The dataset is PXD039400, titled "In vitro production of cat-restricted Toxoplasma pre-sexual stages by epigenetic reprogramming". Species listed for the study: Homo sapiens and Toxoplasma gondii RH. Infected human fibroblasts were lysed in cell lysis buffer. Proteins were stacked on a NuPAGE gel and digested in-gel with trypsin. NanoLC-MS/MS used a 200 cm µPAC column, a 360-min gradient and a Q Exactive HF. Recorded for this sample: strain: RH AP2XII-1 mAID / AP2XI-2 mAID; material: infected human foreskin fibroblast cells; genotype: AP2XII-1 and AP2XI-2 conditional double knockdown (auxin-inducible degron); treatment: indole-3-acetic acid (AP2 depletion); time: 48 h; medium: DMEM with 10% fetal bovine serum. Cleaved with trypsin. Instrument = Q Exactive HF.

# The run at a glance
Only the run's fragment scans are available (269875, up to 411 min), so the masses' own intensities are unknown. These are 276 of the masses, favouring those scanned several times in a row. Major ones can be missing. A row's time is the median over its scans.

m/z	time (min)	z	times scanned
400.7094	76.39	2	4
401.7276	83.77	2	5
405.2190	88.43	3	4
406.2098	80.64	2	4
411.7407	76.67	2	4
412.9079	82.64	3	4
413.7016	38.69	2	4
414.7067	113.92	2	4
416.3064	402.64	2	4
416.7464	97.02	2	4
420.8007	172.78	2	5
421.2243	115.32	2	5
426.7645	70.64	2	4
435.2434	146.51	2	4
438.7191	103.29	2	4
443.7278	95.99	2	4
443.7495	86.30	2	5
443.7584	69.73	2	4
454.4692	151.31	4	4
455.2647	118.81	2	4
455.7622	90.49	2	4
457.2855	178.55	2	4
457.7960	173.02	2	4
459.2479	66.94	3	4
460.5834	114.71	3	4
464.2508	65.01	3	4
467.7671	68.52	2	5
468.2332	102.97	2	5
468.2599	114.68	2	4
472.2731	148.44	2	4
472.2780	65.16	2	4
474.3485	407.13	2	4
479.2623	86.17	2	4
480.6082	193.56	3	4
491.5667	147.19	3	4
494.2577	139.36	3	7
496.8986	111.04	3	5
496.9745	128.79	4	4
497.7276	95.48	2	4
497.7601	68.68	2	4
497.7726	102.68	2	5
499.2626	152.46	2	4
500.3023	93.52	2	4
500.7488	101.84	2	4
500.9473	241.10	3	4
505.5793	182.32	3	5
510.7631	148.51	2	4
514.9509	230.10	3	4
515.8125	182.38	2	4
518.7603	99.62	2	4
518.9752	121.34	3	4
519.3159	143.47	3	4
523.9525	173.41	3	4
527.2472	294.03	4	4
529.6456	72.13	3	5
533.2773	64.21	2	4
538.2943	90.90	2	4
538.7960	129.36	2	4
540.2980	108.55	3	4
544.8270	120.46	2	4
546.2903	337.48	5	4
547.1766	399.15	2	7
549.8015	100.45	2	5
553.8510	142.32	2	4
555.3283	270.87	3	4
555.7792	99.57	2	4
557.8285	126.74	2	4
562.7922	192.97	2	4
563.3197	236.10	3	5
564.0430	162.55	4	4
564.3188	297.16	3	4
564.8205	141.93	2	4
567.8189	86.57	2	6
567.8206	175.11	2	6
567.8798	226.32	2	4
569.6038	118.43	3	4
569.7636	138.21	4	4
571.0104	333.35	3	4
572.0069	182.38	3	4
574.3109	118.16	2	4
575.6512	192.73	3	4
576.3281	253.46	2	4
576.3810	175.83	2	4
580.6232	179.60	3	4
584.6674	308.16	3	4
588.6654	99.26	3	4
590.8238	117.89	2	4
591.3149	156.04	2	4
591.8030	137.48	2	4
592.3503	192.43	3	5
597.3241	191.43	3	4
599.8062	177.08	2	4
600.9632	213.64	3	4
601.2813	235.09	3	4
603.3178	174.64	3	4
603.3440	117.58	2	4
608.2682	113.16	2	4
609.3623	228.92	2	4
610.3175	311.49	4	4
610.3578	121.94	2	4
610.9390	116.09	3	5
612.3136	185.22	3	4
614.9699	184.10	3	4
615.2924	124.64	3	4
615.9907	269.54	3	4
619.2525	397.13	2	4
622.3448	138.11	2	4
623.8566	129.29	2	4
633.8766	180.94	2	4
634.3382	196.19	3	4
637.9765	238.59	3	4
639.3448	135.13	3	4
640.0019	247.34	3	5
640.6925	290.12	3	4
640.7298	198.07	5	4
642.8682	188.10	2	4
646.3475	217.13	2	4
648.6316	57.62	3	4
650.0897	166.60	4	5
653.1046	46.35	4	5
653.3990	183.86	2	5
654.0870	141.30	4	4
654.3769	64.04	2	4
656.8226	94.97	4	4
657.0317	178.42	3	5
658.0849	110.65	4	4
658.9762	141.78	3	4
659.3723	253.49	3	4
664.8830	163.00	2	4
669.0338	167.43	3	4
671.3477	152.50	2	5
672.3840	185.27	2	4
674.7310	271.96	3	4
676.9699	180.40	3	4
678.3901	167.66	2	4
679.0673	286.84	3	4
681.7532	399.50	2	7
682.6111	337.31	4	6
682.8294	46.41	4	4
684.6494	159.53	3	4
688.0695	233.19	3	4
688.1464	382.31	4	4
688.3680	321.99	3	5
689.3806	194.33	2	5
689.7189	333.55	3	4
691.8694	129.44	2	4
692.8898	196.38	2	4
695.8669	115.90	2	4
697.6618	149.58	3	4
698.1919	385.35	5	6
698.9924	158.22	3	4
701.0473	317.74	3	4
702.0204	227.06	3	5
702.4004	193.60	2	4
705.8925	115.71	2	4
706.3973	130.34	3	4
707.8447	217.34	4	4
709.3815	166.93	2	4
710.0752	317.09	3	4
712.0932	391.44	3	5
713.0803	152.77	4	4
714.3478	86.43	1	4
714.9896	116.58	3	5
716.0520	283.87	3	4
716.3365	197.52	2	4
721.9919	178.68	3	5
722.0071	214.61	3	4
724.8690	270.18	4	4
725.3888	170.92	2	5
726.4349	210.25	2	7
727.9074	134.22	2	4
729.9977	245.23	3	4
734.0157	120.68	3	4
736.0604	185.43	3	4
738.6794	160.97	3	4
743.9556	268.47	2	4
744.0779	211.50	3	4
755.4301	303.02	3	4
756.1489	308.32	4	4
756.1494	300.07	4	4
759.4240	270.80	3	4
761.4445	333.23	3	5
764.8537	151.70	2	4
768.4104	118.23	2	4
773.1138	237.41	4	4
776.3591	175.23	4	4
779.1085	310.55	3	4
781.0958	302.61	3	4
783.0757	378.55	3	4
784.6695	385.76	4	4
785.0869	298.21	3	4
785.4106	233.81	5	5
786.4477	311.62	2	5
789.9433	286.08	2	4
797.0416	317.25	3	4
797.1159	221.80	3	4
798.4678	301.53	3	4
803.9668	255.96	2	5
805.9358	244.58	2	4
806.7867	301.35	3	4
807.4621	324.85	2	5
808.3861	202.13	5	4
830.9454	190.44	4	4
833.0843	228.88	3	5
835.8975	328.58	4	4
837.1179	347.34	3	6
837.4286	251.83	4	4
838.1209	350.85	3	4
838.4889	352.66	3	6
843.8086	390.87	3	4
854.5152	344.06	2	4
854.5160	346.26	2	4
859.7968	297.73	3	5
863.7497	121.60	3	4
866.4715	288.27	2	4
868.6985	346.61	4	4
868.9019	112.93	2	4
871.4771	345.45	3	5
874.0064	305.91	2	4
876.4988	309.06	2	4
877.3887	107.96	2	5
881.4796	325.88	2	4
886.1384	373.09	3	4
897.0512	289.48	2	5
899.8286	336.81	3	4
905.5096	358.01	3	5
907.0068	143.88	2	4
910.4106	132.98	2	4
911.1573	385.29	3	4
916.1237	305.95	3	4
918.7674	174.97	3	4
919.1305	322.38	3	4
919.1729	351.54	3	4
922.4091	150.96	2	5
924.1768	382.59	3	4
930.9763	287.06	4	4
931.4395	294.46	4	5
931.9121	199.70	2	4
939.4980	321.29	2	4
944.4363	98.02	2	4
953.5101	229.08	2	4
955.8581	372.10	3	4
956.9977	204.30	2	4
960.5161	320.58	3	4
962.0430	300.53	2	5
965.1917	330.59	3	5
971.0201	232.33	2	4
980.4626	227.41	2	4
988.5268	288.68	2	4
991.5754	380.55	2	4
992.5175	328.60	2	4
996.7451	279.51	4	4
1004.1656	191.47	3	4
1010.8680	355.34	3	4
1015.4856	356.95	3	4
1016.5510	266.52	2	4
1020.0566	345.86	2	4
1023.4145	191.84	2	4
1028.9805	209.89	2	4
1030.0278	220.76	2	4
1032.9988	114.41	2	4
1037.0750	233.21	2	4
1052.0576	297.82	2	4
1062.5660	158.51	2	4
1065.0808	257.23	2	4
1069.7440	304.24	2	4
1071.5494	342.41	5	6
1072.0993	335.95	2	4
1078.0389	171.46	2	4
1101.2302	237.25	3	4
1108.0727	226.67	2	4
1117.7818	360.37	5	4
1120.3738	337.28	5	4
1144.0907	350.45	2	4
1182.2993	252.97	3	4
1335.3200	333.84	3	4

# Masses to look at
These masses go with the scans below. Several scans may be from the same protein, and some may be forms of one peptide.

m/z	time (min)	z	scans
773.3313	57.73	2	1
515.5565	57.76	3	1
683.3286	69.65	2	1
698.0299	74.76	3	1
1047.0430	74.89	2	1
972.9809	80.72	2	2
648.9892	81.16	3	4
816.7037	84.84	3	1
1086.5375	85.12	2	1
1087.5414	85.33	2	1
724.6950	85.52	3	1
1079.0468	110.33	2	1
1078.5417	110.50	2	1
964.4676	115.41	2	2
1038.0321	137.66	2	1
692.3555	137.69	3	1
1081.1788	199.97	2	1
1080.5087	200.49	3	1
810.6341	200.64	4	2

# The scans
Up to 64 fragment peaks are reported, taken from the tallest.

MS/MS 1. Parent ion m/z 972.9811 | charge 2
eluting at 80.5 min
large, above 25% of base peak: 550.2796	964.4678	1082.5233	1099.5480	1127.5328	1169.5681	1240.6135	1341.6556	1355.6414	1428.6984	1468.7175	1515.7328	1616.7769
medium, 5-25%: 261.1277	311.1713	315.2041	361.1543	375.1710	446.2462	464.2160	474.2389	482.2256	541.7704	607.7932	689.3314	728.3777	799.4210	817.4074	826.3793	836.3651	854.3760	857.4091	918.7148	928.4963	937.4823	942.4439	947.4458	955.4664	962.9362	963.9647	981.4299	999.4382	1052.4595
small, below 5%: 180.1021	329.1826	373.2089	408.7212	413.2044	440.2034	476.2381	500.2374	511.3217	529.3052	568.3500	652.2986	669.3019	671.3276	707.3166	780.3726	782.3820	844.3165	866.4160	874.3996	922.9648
Rank 1: QSLTSSTLYFQC(+57.02)RPEK [confident]
Peaks accounted for:
311.17  b3-H2O+
329.18  b3+
373.21  y3+
413.20  b4-NH3+
500.24  b5-NH3+
529.31  y4+
671.33  y10++
689.33  y5+
817.41  y6+
947.45  y7-NH3+
963.96  precursor-H2O++
964.47  y7+
1127.53  y8+
1240.61  y9+
1341.66  y10+
1428.70  y11+
1515.73  y12+
1616.78  y13+

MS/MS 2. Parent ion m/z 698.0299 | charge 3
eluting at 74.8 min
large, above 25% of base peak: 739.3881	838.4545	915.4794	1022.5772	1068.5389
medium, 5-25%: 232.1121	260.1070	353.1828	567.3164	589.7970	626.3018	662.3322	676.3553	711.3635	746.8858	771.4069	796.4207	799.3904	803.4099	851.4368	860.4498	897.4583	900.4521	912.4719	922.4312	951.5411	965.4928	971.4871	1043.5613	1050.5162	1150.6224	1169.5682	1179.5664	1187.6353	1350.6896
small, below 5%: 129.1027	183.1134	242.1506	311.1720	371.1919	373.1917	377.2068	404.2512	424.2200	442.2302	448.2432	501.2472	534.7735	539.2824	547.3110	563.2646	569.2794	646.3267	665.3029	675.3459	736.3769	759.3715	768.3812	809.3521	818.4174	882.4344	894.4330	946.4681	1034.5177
Rank 1: C(+57.02)VIQVAAYGSKPAAEVATEK [confident]
Peaks accounted for:
129.10  y1-H2O+
232.11  a2+
242.15  internal VAA
260.11  b2+
373.19  b3+
377.21  y3+
448.24  y4+
501.25  b4+
539.28  internal PAAEVA
547.31  y5+
676.36  y6+
711.36  y14++
746.89  y15++
796.42  y16++
818.42  y8+
851.44  y17-H2O++
860.45  y17++
897.46  y9-H2O+
900.45  b18-NH3++
915.48  y9+
1043.56  y10+
1187.64  y12+
1350.69  y13+
Further peaks fit a co-eluting peptide: ELQALVLGHQER, 2+, precursor 696.89. Ions: b3+ 371.19, b4+ 442.23, y4+ 569.28, y5+ 626.30, y6+ 739.39, y7+ 838.45, y8+ 951.54, y9+ 1022.58

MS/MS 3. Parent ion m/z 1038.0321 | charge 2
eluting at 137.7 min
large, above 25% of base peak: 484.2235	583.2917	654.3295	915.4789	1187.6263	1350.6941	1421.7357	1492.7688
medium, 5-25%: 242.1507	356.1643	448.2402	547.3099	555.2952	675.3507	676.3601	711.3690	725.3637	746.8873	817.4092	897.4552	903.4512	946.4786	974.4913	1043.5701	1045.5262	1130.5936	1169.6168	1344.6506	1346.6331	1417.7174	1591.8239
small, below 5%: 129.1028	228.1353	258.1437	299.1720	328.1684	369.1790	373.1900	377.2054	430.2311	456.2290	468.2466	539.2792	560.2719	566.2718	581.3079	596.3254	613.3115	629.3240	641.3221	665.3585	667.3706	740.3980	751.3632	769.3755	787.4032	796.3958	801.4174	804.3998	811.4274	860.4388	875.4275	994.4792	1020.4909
Relative to scan 2, this peptide measures about 17.02 Da lighter. Shared peaks include scan 2's y5+, y6+, y9+, y10+, y12+, y13+, y14++ and y15++. Moved by the same mass: that scan's b3+ to 356.16, b4+ to 484.22.
Rank 1: C(+39.99)VIQVAAYGSKPAAEVATEK [leaning]
Peaks accounted for:
129.10  y1-H2O+
228.14  internal QV
242.15  internal IQ
258.14  y2-H2O+
299.17  internal QVA
328.17  a3+
356.16  b3+
369.18  internal PAAE
377.21  y3+
430.23  y4-H2O+
448.24  y4+
456.23  a4+
468.25  internal PAAEV
484.22  b4+
547.31  y5+
555.30  a5+
566.27  b5-NH3+
583.29  b5+
629.32  b12++
654.33  b6+
676.36  y6+
711.37  y14++
725.36  b7+
746.89  y15++
915.48  y9+
1043.57  y10+
1130.59  y11+
1169.62  y12-H2O+
1187.63  y12+
1350.69  y13+
1421.74  y14+
1492.77  y15+
1591.82  y16+

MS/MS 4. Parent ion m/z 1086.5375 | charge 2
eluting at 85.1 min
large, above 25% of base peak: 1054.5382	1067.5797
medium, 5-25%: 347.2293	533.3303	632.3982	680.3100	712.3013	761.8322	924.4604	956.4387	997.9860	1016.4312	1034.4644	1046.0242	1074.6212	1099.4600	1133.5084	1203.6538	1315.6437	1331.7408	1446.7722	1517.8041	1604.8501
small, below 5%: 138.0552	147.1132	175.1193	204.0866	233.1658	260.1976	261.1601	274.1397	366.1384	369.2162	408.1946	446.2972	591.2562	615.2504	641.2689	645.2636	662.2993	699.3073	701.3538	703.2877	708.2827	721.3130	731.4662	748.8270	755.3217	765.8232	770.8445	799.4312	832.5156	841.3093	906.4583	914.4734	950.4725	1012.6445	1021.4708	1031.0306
Rank 1: IFM(+15.99)C(+57.02)SADKENQTVVSVSLK [confident]
Peaks accounted for:
147.11  y1+
233.17  a2+
260.20  y2+
261.16  b2+
274.14  internal SVS
347.23  y3+
408.19  b3+
446.30  y4+
533.33  y5+
591.26  b5-CH4SO+
632.40  y6+
662.30  b6-CH4SO+
708.28  b6-H2O+
712.30  b12-H2O++
721.31  b12++
731.47  y7+
761.83  b13-H2O++
770.84  b13++
832.52  y8+
1021.47  y18-NH3++
1034.46  b9-CH4SO+
1054.54  precursor-CH4SO++
1074.62  y10+
1203.65  y11+
1331.74  y12+
1446.77  y13+
1517.80  y14+
1604.85  y15+

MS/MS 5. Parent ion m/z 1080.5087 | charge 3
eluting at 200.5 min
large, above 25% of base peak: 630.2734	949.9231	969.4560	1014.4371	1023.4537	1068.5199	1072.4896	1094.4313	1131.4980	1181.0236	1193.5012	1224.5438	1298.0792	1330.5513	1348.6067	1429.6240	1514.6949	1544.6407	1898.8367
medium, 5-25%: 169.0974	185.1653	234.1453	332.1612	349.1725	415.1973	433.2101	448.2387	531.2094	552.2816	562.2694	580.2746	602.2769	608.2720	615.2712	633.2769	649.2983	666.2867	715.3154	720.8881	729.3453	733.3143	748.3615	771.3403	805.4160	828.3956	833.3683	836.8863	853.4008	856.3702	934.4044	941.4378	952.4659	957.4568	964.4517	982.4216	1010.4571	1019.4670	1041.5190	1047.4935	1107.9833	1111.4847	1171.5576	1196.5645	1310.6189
Rank 1: VLPAYTFSVSEFPEKDVHVC(+57.02)YYC(+57.02)VDSK [confident]
Peaks accounted for:
169.10  internal PA
185.17  a2+
234.15  y2+
332.16  internal PAY
349.17  y3+
433.21  internal PAYT
448.24  y4+
580.27  internal PAYTF
608.27  y5+
715.32  y11++
771.34  y6+
836.89  y13++
934.40  y7+
949.92  y15++
1014.44  y16-H2O++
1023.45  y16++
1094.43  y8+
1131.50  y18++
1181.02  y19++
1193.50  y9+
1224.54  y20++
1298.08  y21++
1330.55  y10+
1348.61  y22++
1429.62  y11+
1544.64  y12+
1898.84  y15+

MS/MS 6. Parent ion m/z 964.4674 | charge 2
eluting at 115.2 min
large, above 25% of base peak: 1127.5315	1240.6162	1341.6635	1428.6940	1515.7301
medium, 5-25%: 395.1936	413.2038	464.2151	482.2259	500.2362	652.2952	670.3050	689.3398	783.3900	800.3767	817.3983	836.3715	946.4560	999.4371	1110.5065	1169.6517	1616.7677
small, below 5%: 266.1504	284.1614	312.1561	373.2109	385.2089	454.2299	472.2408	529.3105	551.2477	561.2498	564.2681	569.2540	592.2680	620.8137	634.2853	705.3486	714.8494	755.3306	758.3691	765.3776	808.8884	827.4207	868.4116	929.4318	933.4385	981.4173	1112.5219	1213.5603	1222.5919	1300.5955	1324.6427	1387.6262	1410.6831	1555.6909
Relative to scan 1, this peptide measures about 17.03 Da lighter. Shared peaks include that scan's y5+, y6+, y8+, y9+, y10+, y11+, y12+ and y13+. Moved by the same mass: scan 1's b3+ to 312.16.
Rank 1: (-17.03)-QSLTSSTLYFQC(+57.02)RPEK [confident]
Peaks accounted for:
284.16  a3+
312.16  b3+
373.21  y3+
385.21  a4+
395.19  b4-H2O+
413.20  b4+
472.24  a5+
482.23  b5-H2O+
500.24  b5+
529.31  y4+
564.27  y8++
569.25  b6-H2O+
592.27  internal FQC(+57.02)R
620.81  y9++
670.31  b7-H2O+
689.34  y5+
714.85  y11++
758.37  y12++
783.39  b8-H2O+
800.38  y6-NH3+
808.89  y13++
817.40  y6+
946.46  b9-H2O+
1110.51  y8-NH3+
1127.53  y8+
1240.62  y9+
1324.64  y10-NH3+
1341.66  y10+
1410.68  y11-H2O+
1428.69  y11+
1515.73  y12+
1616.77  y13+

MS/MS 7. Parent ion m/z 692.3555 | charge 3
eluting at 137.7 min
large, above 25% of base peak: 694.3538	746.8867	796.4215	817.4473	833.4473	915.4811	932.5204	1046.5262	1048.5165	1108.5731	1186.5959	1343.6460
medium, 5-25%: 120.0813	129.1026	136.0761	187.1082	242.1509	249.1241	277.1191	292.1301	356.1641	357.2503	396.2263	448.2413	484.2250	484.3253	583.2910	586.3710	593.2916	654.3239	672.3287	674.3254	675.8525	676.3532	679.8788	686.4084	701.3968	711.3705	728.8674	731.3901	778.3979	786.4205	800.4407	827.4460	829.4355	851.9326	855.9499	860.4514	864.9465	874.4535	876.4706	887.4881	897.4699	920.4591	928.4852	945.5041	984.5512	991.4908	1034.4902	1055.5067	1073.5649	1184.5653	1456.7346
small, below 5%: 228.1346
Rank 1: C(+39.99)VIQVAAYGSKPAAEVATEK [tentative]
Peaks accounted for:
129.10  y1-H2O+
136.08  Y immonium
242.15  internal VAA
292.13  internal AYG
356.16  b3+
448.24  y4+
484.23  b4+
583.29  b5+
654.32  b6+
675.85  y13++
676.35  y6+
711.37  y14++
746.89  y15++
796.42  y16++
851.93  y17-NH3++
860.45  y17++
897.47  y9-H2O+
915.48  y9+

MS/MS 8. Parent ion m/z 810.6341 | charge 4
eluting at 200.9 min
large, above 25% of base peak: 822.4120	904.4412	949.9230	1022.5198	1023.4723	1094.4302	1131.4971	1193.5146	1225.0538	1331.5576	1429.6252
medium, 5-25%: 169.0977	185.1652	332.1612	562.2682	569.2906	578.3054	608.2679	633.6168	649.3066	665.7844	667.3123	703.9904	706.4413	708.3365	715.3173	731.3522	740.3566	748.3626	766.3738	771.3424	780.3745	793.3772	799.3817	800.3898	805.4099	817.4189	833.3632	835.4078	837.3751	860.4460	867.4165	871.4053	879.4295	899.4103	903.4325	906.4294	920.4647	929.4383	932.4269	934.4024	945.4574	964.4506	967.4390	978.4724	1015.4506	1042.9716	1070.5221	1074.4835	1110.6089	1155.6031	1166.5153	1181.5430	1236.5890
Same neutral mass as scan 5, at another charge and at about the same time. Recurring here: scan 5's y7+, y8+, y9+, y11+, y11++, y15++, y16++ and y18++.
Rank 1: VLPAYTFSVSEFPEKDVHVC(+57.02)YYC(+57.02)VDSK [fairly confident]
Peaks accounted for:
169.10  internal PA
185.17  a2+
332.16  internal PAY
569.29  internal PEKDV
608.27  y5+
633.62  y15+++
665.78  y10++
667.31  internal PAYTFS
715.32  y11++
771.34  y6+
899.41  y22+++
934.40  y7+
949.92  y15++
964.45  b24+++
1023.47  y16++
1094.43  y8+
1131.50  y18++
1193.51  y9+
1429.63  y11+

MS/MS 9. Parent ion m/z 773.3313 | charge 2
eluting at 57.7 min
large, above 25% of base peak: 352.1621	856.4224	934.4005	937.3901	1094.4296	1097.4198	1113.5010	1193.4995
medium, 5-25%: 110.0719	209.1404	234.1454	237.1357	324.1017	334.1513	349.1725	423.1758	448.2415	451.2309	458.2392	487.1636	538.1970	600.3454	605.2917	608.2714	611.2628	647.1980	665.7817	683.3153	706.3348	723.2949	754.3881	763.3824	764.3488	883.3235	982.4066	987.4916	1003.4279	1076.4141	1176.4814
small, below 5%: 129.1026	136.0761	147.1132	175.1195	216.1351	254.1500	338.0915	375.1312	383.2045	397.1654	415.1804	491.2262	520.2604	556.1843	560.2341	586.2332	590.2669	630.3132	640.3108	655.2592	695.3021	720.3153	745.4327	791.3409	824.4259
Rank 1: DVHVC(+57.02)YYC(+57.02)VDSK selected as M+1 [confident]
Peaks accounted for:
110.07  H immonium
129.10  y1-H2O+
136.08  Y immonium
147.11  y1+
209.14  internal VH-CO
216.14  y2-H2O+
234.15  y2+
237.14  internal VH
324.10  internal C(+57.02)Y
334.15  b3-H2O+
349.17  y3+
352.16  b3+
375.13  internal C(+57.02)VD
397.17  internal HVC(+57.02)
448.24  y4+
451.23  b4+
487.16  internal C(+57.02)YY
538.20  internal YC(+57.02)VD
560.23  internal HVC(+57.02)Y
586.23  internal VC(+57.02)YY
590.27  y5-H2O+
608.27  y5+
611.26  b5+
647.20  internal C(+57.02)YYC(+57.02)
665.78  y10++
934.40  y7+
937.39  b7+
1076.41  y8-H2O+
1094.43  y8+
1097.42  b8+
1176.48  y9-NH3+
1193.50  y9+

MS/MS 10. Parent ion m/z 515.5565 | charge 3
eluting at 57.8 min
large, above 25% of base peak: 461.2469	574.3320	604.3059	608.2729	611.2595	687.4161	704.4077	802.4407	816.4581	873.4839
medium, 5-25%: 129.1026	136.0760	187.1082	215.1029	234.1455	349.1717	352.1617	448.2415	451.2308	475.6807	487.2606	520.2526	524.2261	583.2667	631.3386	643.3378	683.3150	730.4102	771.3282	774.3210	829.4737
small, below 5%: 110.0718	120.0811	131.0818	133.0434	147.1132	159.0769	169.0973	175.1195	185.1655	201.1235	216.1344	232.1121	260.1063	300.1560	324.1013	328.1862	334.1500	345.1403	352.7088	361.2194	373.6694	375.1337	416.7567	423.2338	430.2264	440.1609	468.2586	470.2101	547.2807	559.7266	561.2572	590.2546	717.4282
Compared with scan 5, the neutral mass is about 1694.86 Da lighter. Recurring here: scan 5's y2+, y3+, y4+, y5+ and y6+.
Rank 1: DVHVC(+57.02)YYC(+57.02)VDSK [confident]
Peaks accounted for:
110.07  H immonium
129.10  y1-H2O+
133.04  C(cam) immonium
136.08  Y immonium
147.11  y1+
187.11  a2+
215.10  b2+
216.13  y2-H2O+
234.15  y2+
334.15  b3-H2O+
349.17  y3+
352.16  b3+
375.13  internal C(+57.02)VD
423.23  a4+
430.23  y4-H2O+
448.24  y4+
451.23  b4+
583.27  a5+
590.25  y5-H2O+
608.27  y5+
611.26  b5+
771.33  y6+
774.32  b6+
Further peaks fit a co-eluting peptide: SAADLISQAR, 2+, precursor 516.28. Ions: b2+ 159.08, y1+ 175.12, b4+ 345.14, y4+ 461.25, y5+ 574.33, y6+ 687.42, y7+ 802.44, y8+ 873.48

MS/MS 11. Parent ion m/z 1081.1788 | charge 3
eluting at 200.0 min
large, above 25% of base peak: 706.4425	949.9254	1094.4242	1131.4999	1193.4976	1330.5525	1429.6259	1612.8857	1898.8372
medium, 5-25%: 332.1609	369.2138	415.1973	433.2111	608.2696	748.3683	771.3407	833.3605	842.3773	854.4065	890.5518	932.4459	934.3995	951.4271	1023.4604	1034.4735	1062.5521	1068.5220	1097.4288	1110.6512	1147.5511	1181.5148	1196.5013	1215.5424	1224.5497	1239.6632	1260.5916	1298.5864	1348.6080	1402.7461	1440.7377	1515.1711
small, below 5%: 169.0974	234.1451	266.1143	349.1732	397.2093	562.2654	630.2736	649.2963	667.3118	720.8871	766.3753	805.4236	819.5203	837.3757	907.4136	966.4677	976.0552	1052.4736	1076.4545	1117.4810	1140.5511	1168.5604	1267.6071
Rank 1: VLPAYTFSVSEFPEKDVHVC(+57.02)YYC(+57.02)VDSK selected as M+2 [confident]
Peaks accounted for:
169.10  internal PA
234.15  y2+
332.16  internal PAY
349.17  y3+
433.21  internal PAYT
608.27  y5+
667.31  internal PAYTFS
771.34  y6+
934.40  y7+
949.93  y15++
1023.46  y16++
1094.42  y8+
1131.50  y18++
1193.50  y9+
1215.54  y20-H2O++
1224.55  y20++
1330.55  y10+
1348.61  y22++
1429.63  y11+
1898.84  y15+

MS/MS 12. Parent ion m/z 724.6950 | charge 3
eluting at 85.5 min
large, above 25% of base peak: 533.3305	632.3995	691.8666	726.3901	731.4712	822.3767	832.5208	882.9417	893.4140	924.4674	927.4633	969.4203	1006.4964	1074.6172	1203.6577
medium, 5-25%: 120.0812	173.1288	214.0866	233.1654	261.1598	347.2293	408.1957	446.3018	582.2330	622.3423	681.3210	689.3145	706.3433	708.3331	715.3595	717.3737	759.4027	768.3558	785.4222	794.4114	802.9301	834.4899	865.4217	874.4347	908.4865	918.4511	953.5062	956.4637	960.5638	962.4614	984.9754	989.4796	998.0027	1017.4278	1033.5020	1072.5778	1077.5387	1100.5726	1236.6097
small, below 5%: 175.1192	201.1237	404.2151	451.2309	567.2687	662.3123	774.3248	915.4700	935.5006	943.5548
The same neutral mass as scan 4, in a different charge state and at about the same time. Shared peaks include scan 4's y3+, y4+, y5+, y6+, y7+, y8+, y10+ and y11+.
Rank 1: IFM(+15.99)C(+57.02)SADKENQTVVSVSLK [confident]
Peaks accounted for:
120.08  F immonium
233.17  a2+
261.16  b2+
347.23  y3+
408.20  b3+
446.30  y4+
533.33  y5+
632.40  y6+
731.47  y7+
794.41  y15-NH3++
802.93  y15++
832.52  y8+
874.43  y16-NH3++
882.94  y16++
924.47  y17-CH4SO++
943.55  y9-NH3+
956.46  y17++
960.56  y9+
969.42  b8+
1074.62  y10+
1203.66  y11+
Further peaks fit a co-eluting peptide: SLDPSRPVTFVSNSNYAADK, 3+, precursor 723.36. Ions: b2+ 201.12, y4+ 404.22, y6+ 681.32, y7+ 768.36, b9+ 953.51, b10+ 1100.57

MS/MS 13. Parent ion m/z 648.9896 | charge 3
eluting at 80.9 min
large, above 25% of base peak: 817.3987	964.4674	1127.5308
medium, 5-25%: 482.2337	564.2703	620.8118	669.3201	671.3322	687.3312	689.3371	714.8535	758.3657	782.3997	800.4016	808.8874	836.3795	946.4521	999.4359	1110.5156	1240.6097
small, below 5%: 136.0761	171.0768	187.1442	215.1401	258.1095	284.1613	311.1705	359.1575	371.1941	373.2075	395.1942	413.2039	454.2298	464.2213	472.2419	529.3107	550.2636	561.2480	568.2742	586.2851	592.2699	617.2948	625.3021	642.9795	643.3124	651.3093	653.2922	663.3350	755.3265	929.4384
Same neutral mass as scan 1, in a different charge state and at about the same time. The peaks in common include scan 1's y3+, y4+, y5+, y6+, y7+, y8+, y9+ and y10++.
Rank 1: QSLTSSTLYFQC(+57.02)RPEK [confident]
Peaks accounted for:
136.08  Y immonium
187.14  internal LT-CO
215.14  internal LT
311.17  b3-H2O+
373.21  y3+
413.20  b4-NH3+
529.31  y4+
564.27  y8++
586.29  b6-H2O+
592.27  internal FQC(+57.02)R
620.81  y9++
642.98  precursor-H2O+++
643.31  precursor-NH3+++
671.33  y10++
687.33  b7-H2O+
689.34  y5+
714.85  y11++
758.37  y12++
808.89  y13++
817.40  y6+
946.45  y7-H2O+
964.47  y7+
1110.52  y8-NH3+
1127.53  y8+
1240.61  y9+

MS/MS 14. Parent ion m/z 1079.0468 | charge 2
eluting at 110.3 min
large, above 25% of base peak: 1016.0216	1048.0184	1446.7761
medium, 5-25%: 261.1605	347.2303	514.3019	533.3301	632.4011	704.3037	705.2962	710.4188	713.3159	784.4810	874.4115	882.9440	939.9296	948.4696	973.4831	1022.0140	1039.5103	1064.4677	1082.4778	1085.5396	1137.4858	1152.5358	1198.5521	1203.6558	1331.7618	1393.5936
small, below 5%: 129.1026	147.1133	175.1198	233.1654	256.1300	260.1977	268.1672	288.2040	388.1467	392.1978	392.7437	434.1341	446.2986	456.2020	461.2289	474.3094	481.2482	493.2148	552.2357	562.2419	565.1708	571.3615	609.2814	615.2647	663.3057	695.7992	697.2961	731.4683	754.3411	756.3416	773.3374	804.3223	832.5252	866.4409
Rank 1: IFMC(+57.02)SADKENQTVVSVSLK selected as M+1 [confident]
Peaks accounted for:
129.10  y1-H2O+
147.11  y1+
233.17  a2+
260.20  y2+
261.16  b2+
347.23  y3+
392.20  b3+
434.13  internal C(+57.02)SAD
446.30  y4+
533.33  y5+
552.24  b4+
632.40  y6+
704.30  b12-H2O++
713.32  b12++
731.47  y7+
754.34  b13-NH3++
832.53  y8+
882.94  y16++
939.93  b17-H2O++
948.47  y17++
1022.01  y18++
1064.47  b9-H2O+
1082.48  b9+
1203.66  y11+
1331.76  y12+
1446.78  y13+

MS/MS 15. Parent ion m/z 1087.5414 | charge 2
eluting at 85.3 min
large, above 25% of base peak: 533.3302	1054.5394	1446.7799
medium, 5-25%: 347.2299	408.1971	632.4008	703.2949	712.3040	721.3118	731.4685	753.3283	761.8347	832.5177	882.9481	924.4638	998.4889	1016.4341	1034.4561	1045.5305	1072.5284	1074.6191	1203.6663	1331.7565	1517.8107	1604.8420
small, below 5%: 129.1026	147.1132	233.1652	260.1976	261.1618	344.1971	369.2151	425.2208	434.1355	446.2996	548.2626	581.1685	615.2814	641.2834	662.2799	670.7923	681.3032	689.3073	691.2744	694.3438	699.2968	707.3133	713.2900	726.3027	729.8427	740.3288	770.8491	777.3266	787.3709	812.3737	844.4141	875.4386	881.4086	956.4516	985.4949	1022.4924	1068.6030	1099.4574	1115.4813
Rank 1: IFM(+15.99)C(+57.02)SADKENQTVVSVSLK selected as M+2 [confident]
Peaks accounted for:
129.10  y1-H2O+
147.11  y1+
233.17  a2+
260.20  y2+
261.16  b2+
344.20  b3-CH4SO+
347.23  y3+
408.20  b3+
434.14  internal C(+57.02)SAD
446.30  y4+
533.33  y5+
632.40  y6+
662.28  b11-NH3++
670.79  b11++
712.30  b12-H2O++
721.31  b12++
726.30  b6+
731.47  y7+
761.83  b13-H2O++
770.85  b13++
777.33  b7-CH4SO+
832.52  y8+
882.95  y16++
1054.54  precursor-CH4SO++
1074.62  y10+
1203.67  y11+
1331.76  y12+
1446.78  y13+
1517.81  y14+
1604.84  y15+

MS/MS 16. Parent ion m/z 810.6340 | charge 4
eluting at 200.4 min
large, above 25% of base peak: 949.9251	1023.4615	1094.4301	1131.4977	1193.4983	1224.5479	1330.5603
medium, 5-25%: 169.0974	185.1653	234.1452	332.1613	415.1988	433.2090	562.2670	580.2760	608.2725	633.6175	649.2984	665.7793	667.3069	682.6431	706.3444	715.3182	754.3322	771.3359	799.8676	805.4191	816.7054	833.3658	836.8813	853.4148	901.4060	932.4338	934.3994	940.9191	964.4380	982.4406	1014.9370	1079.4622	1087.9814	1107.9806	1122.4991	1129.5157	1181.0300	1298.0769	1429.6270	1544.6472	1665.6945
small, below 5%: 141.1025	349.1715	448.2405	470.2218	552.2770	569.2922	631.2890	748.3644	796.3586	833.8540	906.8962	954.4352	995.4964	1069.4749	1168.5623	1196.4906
The same precursor as scan 8. The peaks in common include that scan's y9+, y10++, y11+, y11++, y15++, y15+++, y16++ and y18++.
Rank 1: VLPAYTFSVSEFPEKDVHVC(+57.02)YYC(+57.02)VDSK [confident]
Peaks accounted for:
141.10  internal PA-CO
169.10  internal PA
185.17  a2+
234.15  y2+
332.16  internal PAY
349.17  y3+
433.21  internal PAYT
448.24  y4+
470.22  internal PEKD
569.29  internal PEKDV
580.28  internal PAYTF
608.27  y5+
633.62  y15+++
665.78  y10++
667.31  internal PAYTFS
682.64  y16+++
715.32  y11++
771.34  y6+
816.71  y20+++
836.88  y13++
901.41  y14++
934.40  y7+
940.92  y15-H2O++
949.93  y15++
1023.46  y16++
1079.46  y17-NH3++
1087.98  y17++
1094.43  y8+
1122.50  y18-H2O++
1131.50  y18++
1181.03  y19++
1193.50  y9+
1224.55  y20++
1298.08  y21++
1330.56  y10+
1429.63  y11+
1544.65  y12+

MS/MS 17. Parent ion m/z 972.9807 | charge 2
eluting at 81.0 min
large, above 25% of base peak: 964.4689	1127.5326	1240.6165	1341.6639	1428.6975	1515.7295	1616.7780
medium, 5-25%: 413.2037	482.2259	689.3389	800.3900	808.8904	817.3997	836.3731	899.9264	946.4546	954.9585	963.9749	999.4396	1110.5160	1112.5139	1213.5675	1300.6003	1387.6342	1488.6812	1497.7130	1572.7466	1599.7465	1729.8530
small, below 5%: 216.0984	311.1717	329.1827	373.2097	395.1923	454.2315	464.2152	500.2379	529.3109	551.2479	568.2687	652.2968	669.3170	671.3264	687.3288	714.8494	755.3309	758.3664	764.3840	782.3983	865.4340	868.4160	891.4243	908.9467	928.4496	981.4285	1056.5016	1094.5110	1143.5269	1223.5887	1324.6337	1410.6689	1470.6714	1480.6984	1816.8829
The same neutral mass as scan 13, in a different charge state and at about the same time. The peaks in common include that scan's y5+, y6+, y7+, y8+, y9+, y11++, y12++ and y13++.
Rank 1: QSLTSSTLYFQC(+57.02)RPEK [confident]
Peaks accounted for:
216.10  b2+
311.17  b3-H2O+
329.18  b3+
373.21  y3+
413.20  b4-NH3+
500.24  b5-NH3+
529.31  y4+
687.33  b7-H2O+
689.34  y5+
714.85  y11++
758.37  y12++
808.89  y13++
817.40  y6+
865.43  y14++
899.93  b15++
908.95  y15++
946.45  y7-H2O+
963.97  precursor-H2O++
964.47  y7+
1127.53  y8+
1223.59  y9-NH3+
1240.62  y9+
1324.63  y10-NH3+
1341.66  y10+
1428.70  y11+
1497.71  y12-H2O+
1515.73  y12+
1572.75  b13+
1599.75  y13-NH3+
1616.78  y13+
1729.85  y14+
1816.88  y15+

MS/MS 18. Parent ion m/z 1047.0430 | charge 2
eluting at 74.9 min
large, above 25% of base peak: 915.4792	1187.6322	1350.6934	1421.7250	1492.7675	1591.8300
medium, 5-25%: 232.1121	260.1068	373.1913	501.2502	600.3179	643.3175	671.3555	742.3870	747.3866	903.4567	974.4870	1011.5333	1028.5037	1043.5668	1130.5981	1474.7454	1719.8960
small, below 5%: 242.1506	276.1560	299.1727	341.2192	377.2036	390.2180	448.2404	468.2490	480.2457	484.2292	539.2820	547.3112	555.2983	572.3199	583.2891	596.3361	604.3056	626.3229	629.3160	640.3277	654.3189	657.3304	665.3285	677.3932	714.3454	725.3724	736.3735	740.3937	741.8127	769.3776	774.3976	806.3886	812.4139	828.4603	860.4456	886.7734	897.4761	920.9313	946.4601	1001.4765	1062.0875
Rank 1: C(+57.02)VIQVAAYGSKPAAEVATEK selected as M+1 [confident]
Peaks accounted for:
232.11  a2+
242.15  internal IQ
260.11  b2+
276.16  y2+
299.17  internal QVA
341.22  internal VIQ
373.19  b3+
377.20  y3+
448.24  y4+
468.25  internal PAAEV
501.25  b4+
539.28  internal PAAEVA
547.31  y5+
572.32  a5+
583.29  b5-NH3+
600.32  b5+
629.32  b12-NH3++
671.36  b6+
725.37  b7-NH3+
742.39  b7+
747.39  y7+
860.45  y17++
897.48  y9-H2O+
915.48  y9+
1043.57  y10+
1130.60  y11+
1187.63  y12+
1350.69  y13+
1421.73  y14+
1474.75  y15-H2O+
1492.77  y15+
1591.83  y16+
1719.90  y17+

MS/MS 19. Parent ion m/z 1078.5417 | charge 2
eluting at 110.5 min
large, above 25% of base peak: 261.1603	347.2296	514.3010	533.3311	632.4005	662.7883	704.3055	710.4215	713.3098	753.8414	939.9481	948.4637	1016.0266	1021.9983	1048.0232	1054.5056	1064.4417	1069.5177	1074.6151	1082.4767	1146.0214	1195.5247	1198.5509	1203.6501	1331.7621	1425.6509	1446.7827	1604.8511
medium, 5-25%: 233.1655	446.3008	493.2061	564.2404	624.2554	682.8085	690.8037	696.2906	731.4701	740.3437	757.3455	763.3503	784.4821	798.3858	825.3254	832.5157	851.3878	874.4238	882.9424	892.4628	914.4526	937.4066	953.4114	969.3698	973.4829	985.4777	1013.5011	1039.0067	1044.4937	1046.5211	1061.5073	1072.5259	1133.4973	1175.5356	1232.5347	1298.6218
Compared with scan 4, this peptide measures about 15.99 Da lighter. Shared peaks include scan 4's y6+, y7+, y8+, y10+, y11+, y12+, y13+ and y15+. Moved by the same mass, divided by the ion's charge: that scan's b12++ to 713.31.
Rank 1: IFMC(+57.02)SADKENQTVVSVSLK [confident]
Peaks accounted for:
233.17  a2+
261.16  b2+
347.23  y3+
446.30  y4+
533.33  y5+
632.40  y6+
662.79  b11++
704.31  b12-H2O++
713.31  b12++
731.47  y7+
753.84  b13-H2O++
825.33  b7+
832.52  y8+
874.42  y16-NH3++
882.94  y16++
939.95  b17-H2O++
948.46  y17++
953.41  b8+
1013.50  y18-NH3++
1022.00  y18++
1064.44  b9-H2O+
1074.62  y10+
1082.48  b9+
1203.65  y11+
1331.76  y12+
1446.78  y13+
1604.85  y15+

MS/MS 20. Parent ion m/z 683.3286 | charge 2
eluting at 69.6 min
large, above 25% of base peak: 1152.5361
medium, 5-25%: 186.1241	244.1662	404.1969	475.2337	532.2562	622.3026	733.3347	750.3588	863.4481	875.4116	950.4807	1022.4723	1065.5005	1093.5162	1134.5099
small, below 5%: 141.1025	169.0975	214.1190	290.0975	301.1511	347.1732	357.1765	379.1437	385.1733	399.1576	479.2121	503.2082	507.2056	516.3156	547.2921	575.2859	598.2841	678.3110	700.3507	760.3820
Rank 1: NVSDSIQFAC(+57.02)PK [confident]
Peaks accounted for:
186.12  a2+
214.12  b2+
244.17  y2+
290.10  internal SDS
301.15  b3+
347.17  internal QFA
379.14  internal FAC(+57.02)
404.20  y3+
475.23  y4+
503.21  b5+
507.21  internal QFAC(+57.02)
598.28  b6-H2O+
622.30  y5+
733.33  y6-NH3+
750.36  y6+
863.45  y7+
950.48  y8+
1065.50  y9+
1152.54  y10+

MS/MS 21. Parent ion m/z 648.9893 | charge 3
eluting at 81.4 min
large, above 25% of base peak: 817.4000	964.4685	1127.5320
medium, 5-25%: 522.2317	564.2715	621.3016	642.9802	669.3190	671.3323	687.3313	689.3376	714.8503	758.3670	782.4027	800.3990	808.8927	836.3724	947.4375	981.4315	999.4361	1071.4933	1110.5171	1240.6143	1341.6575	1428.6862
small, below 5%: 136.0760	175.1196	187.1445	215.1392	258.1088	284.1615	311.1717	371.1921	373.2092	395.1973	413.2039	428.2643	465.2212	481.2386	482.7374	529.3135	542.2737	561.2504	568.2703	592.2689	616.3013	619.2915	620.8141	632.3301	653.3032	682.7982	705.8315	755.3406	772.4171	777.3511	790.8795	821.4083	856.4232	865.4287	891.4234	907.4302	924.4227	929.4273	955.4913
Same neutral mass as scan 17, at another charge and at about the same time. Shared peaks include scan 17's y8+, y9+, y10+, y11+, y11++, y12++, y13++ and y14++.
Rank 1: QSLTSSTLYFQC(+57.02)RPEK [confident]
Peaks accounted for:
136.08  Y immonium
187.14  internal LT-CO
215.14  internal LT
311.17  b3-H2O+
373.21  y3+
413.20  b4-NH3+
482.74  y7++
529.31  y4+
564.27  y8++
592.27  internal FQC(+57.02)R
620.81  y9++
642.98  precursor-H2O+++
671.33  y10++
687.33  b7-H2O+
689.34  y5+
714.85  y11++
758.37  y12++
808.89  y13++
817.40  y6+
856.42  y14-H2O++
865.43  y14++
891.42  b15-NH3++
947.44  y7-NH3+
964.47  y7+
1110.52  y8-NH3+
1127.53  y8+
1240.61  y9+
1341.66  y10+
1428.69  y11+

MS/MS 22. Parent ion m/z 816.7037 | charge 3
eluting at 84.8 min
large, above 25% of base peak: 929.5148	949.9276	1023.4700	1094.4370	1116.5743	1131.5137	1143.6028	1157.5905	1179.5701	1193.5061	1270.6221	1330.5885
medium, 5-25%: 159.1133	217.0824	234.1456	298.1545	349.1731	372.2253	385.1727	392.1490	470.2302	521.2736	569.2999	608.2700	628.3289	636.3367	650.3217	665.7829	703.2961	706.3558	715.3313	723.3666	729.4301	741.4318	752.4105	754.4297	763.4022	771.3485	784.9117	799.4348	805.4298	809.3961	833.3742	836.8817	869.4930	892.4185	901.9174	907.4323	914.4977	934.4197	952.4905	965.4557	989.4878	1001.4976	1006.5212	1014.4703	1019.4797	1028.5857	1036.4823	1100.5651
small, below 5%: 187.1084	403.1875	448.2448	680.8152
Compared with scan 5, this peptide measures about 791.41 Da lighter. Recurring here: scan 5's y7+, y8+, y9+, y11++, y13++, y15++, y16++ and y18++.
Rank 1: SVSEFPEKDVHVC(+57.02)YYC(+57.02)VDSK [confident]
Peaks accounted for:
159.11  a2+
187.11  b2+
234.15  y2+
349.17  y3+
385.17  b4-H2O+
403.19  b4+
448.24  y4+
470.23  internal PEKD
569.30  internal PEKDV
608.27  y5+
665.78  y10++
706.36  internal PEKDVH
715.33  y11++
771.35  y6+
836.88  y13++
934.42  y7+
949.93  y15++
1014.47  y16-H2O++
1019.48  b9+
1023.47  y16++
1094.44  y8+
1131.51  y18++
1193.51  y9+
1330.59  y10+

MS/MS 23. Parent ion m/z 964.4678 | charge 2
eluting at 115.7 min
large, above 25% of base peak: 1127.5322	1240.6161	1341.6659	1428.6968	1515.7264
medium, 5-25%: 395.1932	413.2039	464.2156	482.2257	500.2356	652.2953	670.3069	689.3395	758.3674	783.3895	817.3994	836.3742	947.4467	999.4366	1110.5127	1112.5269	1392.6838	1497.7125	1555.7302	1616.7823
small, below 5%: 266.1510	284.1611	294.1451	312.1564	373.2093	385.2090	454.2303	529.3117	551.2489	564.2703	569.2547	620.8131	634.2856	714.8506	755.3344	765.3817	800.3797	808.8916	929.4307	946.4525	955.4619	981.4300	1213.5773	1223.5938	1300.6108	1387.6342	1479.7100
The same precursor as scan 6. Shared peaks include scan 6's y9++, y10+, y11+, y11++, y12+, y12++, y13+ and y13++.
Rank 1: (-17.03)-QSLTSSTLYFQC(+57.02)RPEK [confident]
Peaks accounted for:
284.16  a3+
294.15  b3-H2O+
312.16  b3+
373.21  y3+
385.21  a4+
395.19  b4-H2O+
413.20  b4+
482.23  b5-H2O+
500.24  b5+
529.31  y4+
564.27  y8++
569.25  b6-H2O+
620.81  y9++
670.31  b7-H2O+
689.34  y5+
714.85  y11++
758.37  y12++
783.39  b8-H2O+
800.38  y6-NH3+
808.89  y13++
817.40  y6+
946.45  b9-H2O+
955.46  precursor-H2O++
1110.51  y8-NH3+
1127.53  y8+
1223.59  y9-NH3+
1240.62  y9+
1341.67  y10+
1428.70  y11+
1497.71  y12-H2O+
1515.73  y12+
1555.73  b13+
1616.78  y13+

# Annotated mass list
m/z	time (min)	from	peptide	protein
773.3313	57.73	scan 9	DVHVC(+57.02)YYC(+57.02)VDSK selected as M+1	a variant or close relative of SAG-related sequence SRS48K (A0A7J6JZ04)
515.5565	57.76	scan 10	DVHVC(+57.02)YYC(+57.02)VDSK	a variant or close relative of SAG-related sequence SRS48K (A0A7J6JZ04)
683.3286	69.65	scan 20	NVSDSIQFAC(+57.02)PK	a variant or close relative of SAG-related sequence SRS48K (A0A7J6JZ04)
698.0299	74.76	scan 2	C(+57.02)VIQVAAYGSKPAAEVATEK	a variant or close relative of SAG-related sequence SRS48K (A0A7J6JZ04)
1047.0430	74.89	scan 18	C(+57.02)VIQVAAYGSKPAAEVATEK selected as M+1	a variant or close relative of SAG-related sequence SRS48K (A0A7J6JZ04)
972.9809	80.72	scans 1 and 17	QSLTSSTLYFQC(+57.02)RPEK	a variant or close relative of SAG-related sequence SRS48K (A0A7J6JZ04)
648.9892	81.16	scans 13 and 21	QSLTSSTLYFQC(+57.02)RPEK	a variant or close relative of SAG-related sequence SRS48K (A0A7J6JZ04)
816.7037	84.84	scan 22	SVSEFPEKDVHVC(+57.02)YYC(+57.02)VDSK	a variant or close relative of SAG-related sequence SRS48K (A0A7J6JZ04)
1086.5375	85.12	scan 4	IFM(+15.99)C(+57.02)SADKENQTVVSVSLK	a variant or close relative of SAG-related sequence SRS48K (A0A7J6JZ04)
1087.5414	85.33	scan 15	IFM(+15.99)C(+57.02)SADKENQTVVSVSLK selected as M+2	a variant or close relative of SAG-related sequence SRS48K (A0A7J6JZ04)
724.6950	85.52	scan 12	IFM(+15.99)C(+57.02)SADKENQTVVSVSLK	a variant or close relative of SAG-related sequence SRS48K (A0A7J6JZ04)
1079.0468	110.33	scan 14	IFMC(+57.02)SADKENQTVVSVSLK selected as M+1	a variant or close relative of SAG-related sequence SRS48K (A0A7J6JZ04)
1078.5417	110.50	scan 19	IFMC(+57.02)SADKENQTVVSVSLK	a variant or close relative of SAG-related sequence SRS48K (A0A7J6JZ04)
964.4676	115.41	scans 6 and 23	(-17.03)-QSLTSSTLYFQC(+57.02)RPEK	a variant or close relative of SAG-related sequence SRS48K (A0A7J6JZ04)
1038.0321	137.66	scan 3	C(+39.99)VIQVAAYGSKPAAEVATEK (uncertain)	a variant or close relative of SAG-related sequence SRS48K (A0A7J6JZ04), if the peptide is right
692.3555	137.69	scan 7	C(+39.99)VIQVAAYGSKPAAEVATEK (only a guess)	a variant or close relative of SAG-related sequence SRS48K (A0A7J6JZ04), if the peptide is right
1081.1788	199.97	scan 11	VLPAYTFSVSEFPEKDVHVC(+57.02)YYC(+57.02)VDSK selected as M+2	a variant or close relative of SAG-related sequence SRS48K (A0A7J6JZ04)
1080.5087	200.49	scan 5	VLPAYTFSVSEFPEKDVHVC(+57.02)YYC(+57.02)VDSK	a variant or close relative of SAG-related sequence SRS48K (A0A7J6JZ04)
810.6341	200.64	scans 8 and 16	VLPAYTFSVSEFPEKDVHVC(+57.02)YYC(+57.02)VDSK	a variant or close relative of SAG-related sequence SRS48K (A0A7J6JZ04)

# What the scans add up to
- Scans 1, 2, 4, 5, 6, 8, 9, 10, 11, 12, 13, 14, 15, 16, 17, 18, 19, 20, 21, 22 and 23: 7 peptides of SAG-related sequence SRS48K (TGRH88_038640, A0A7J6JZ04, Toxoplasma gondii) or of its close relatives. Scans 3 and 7 may belong here too.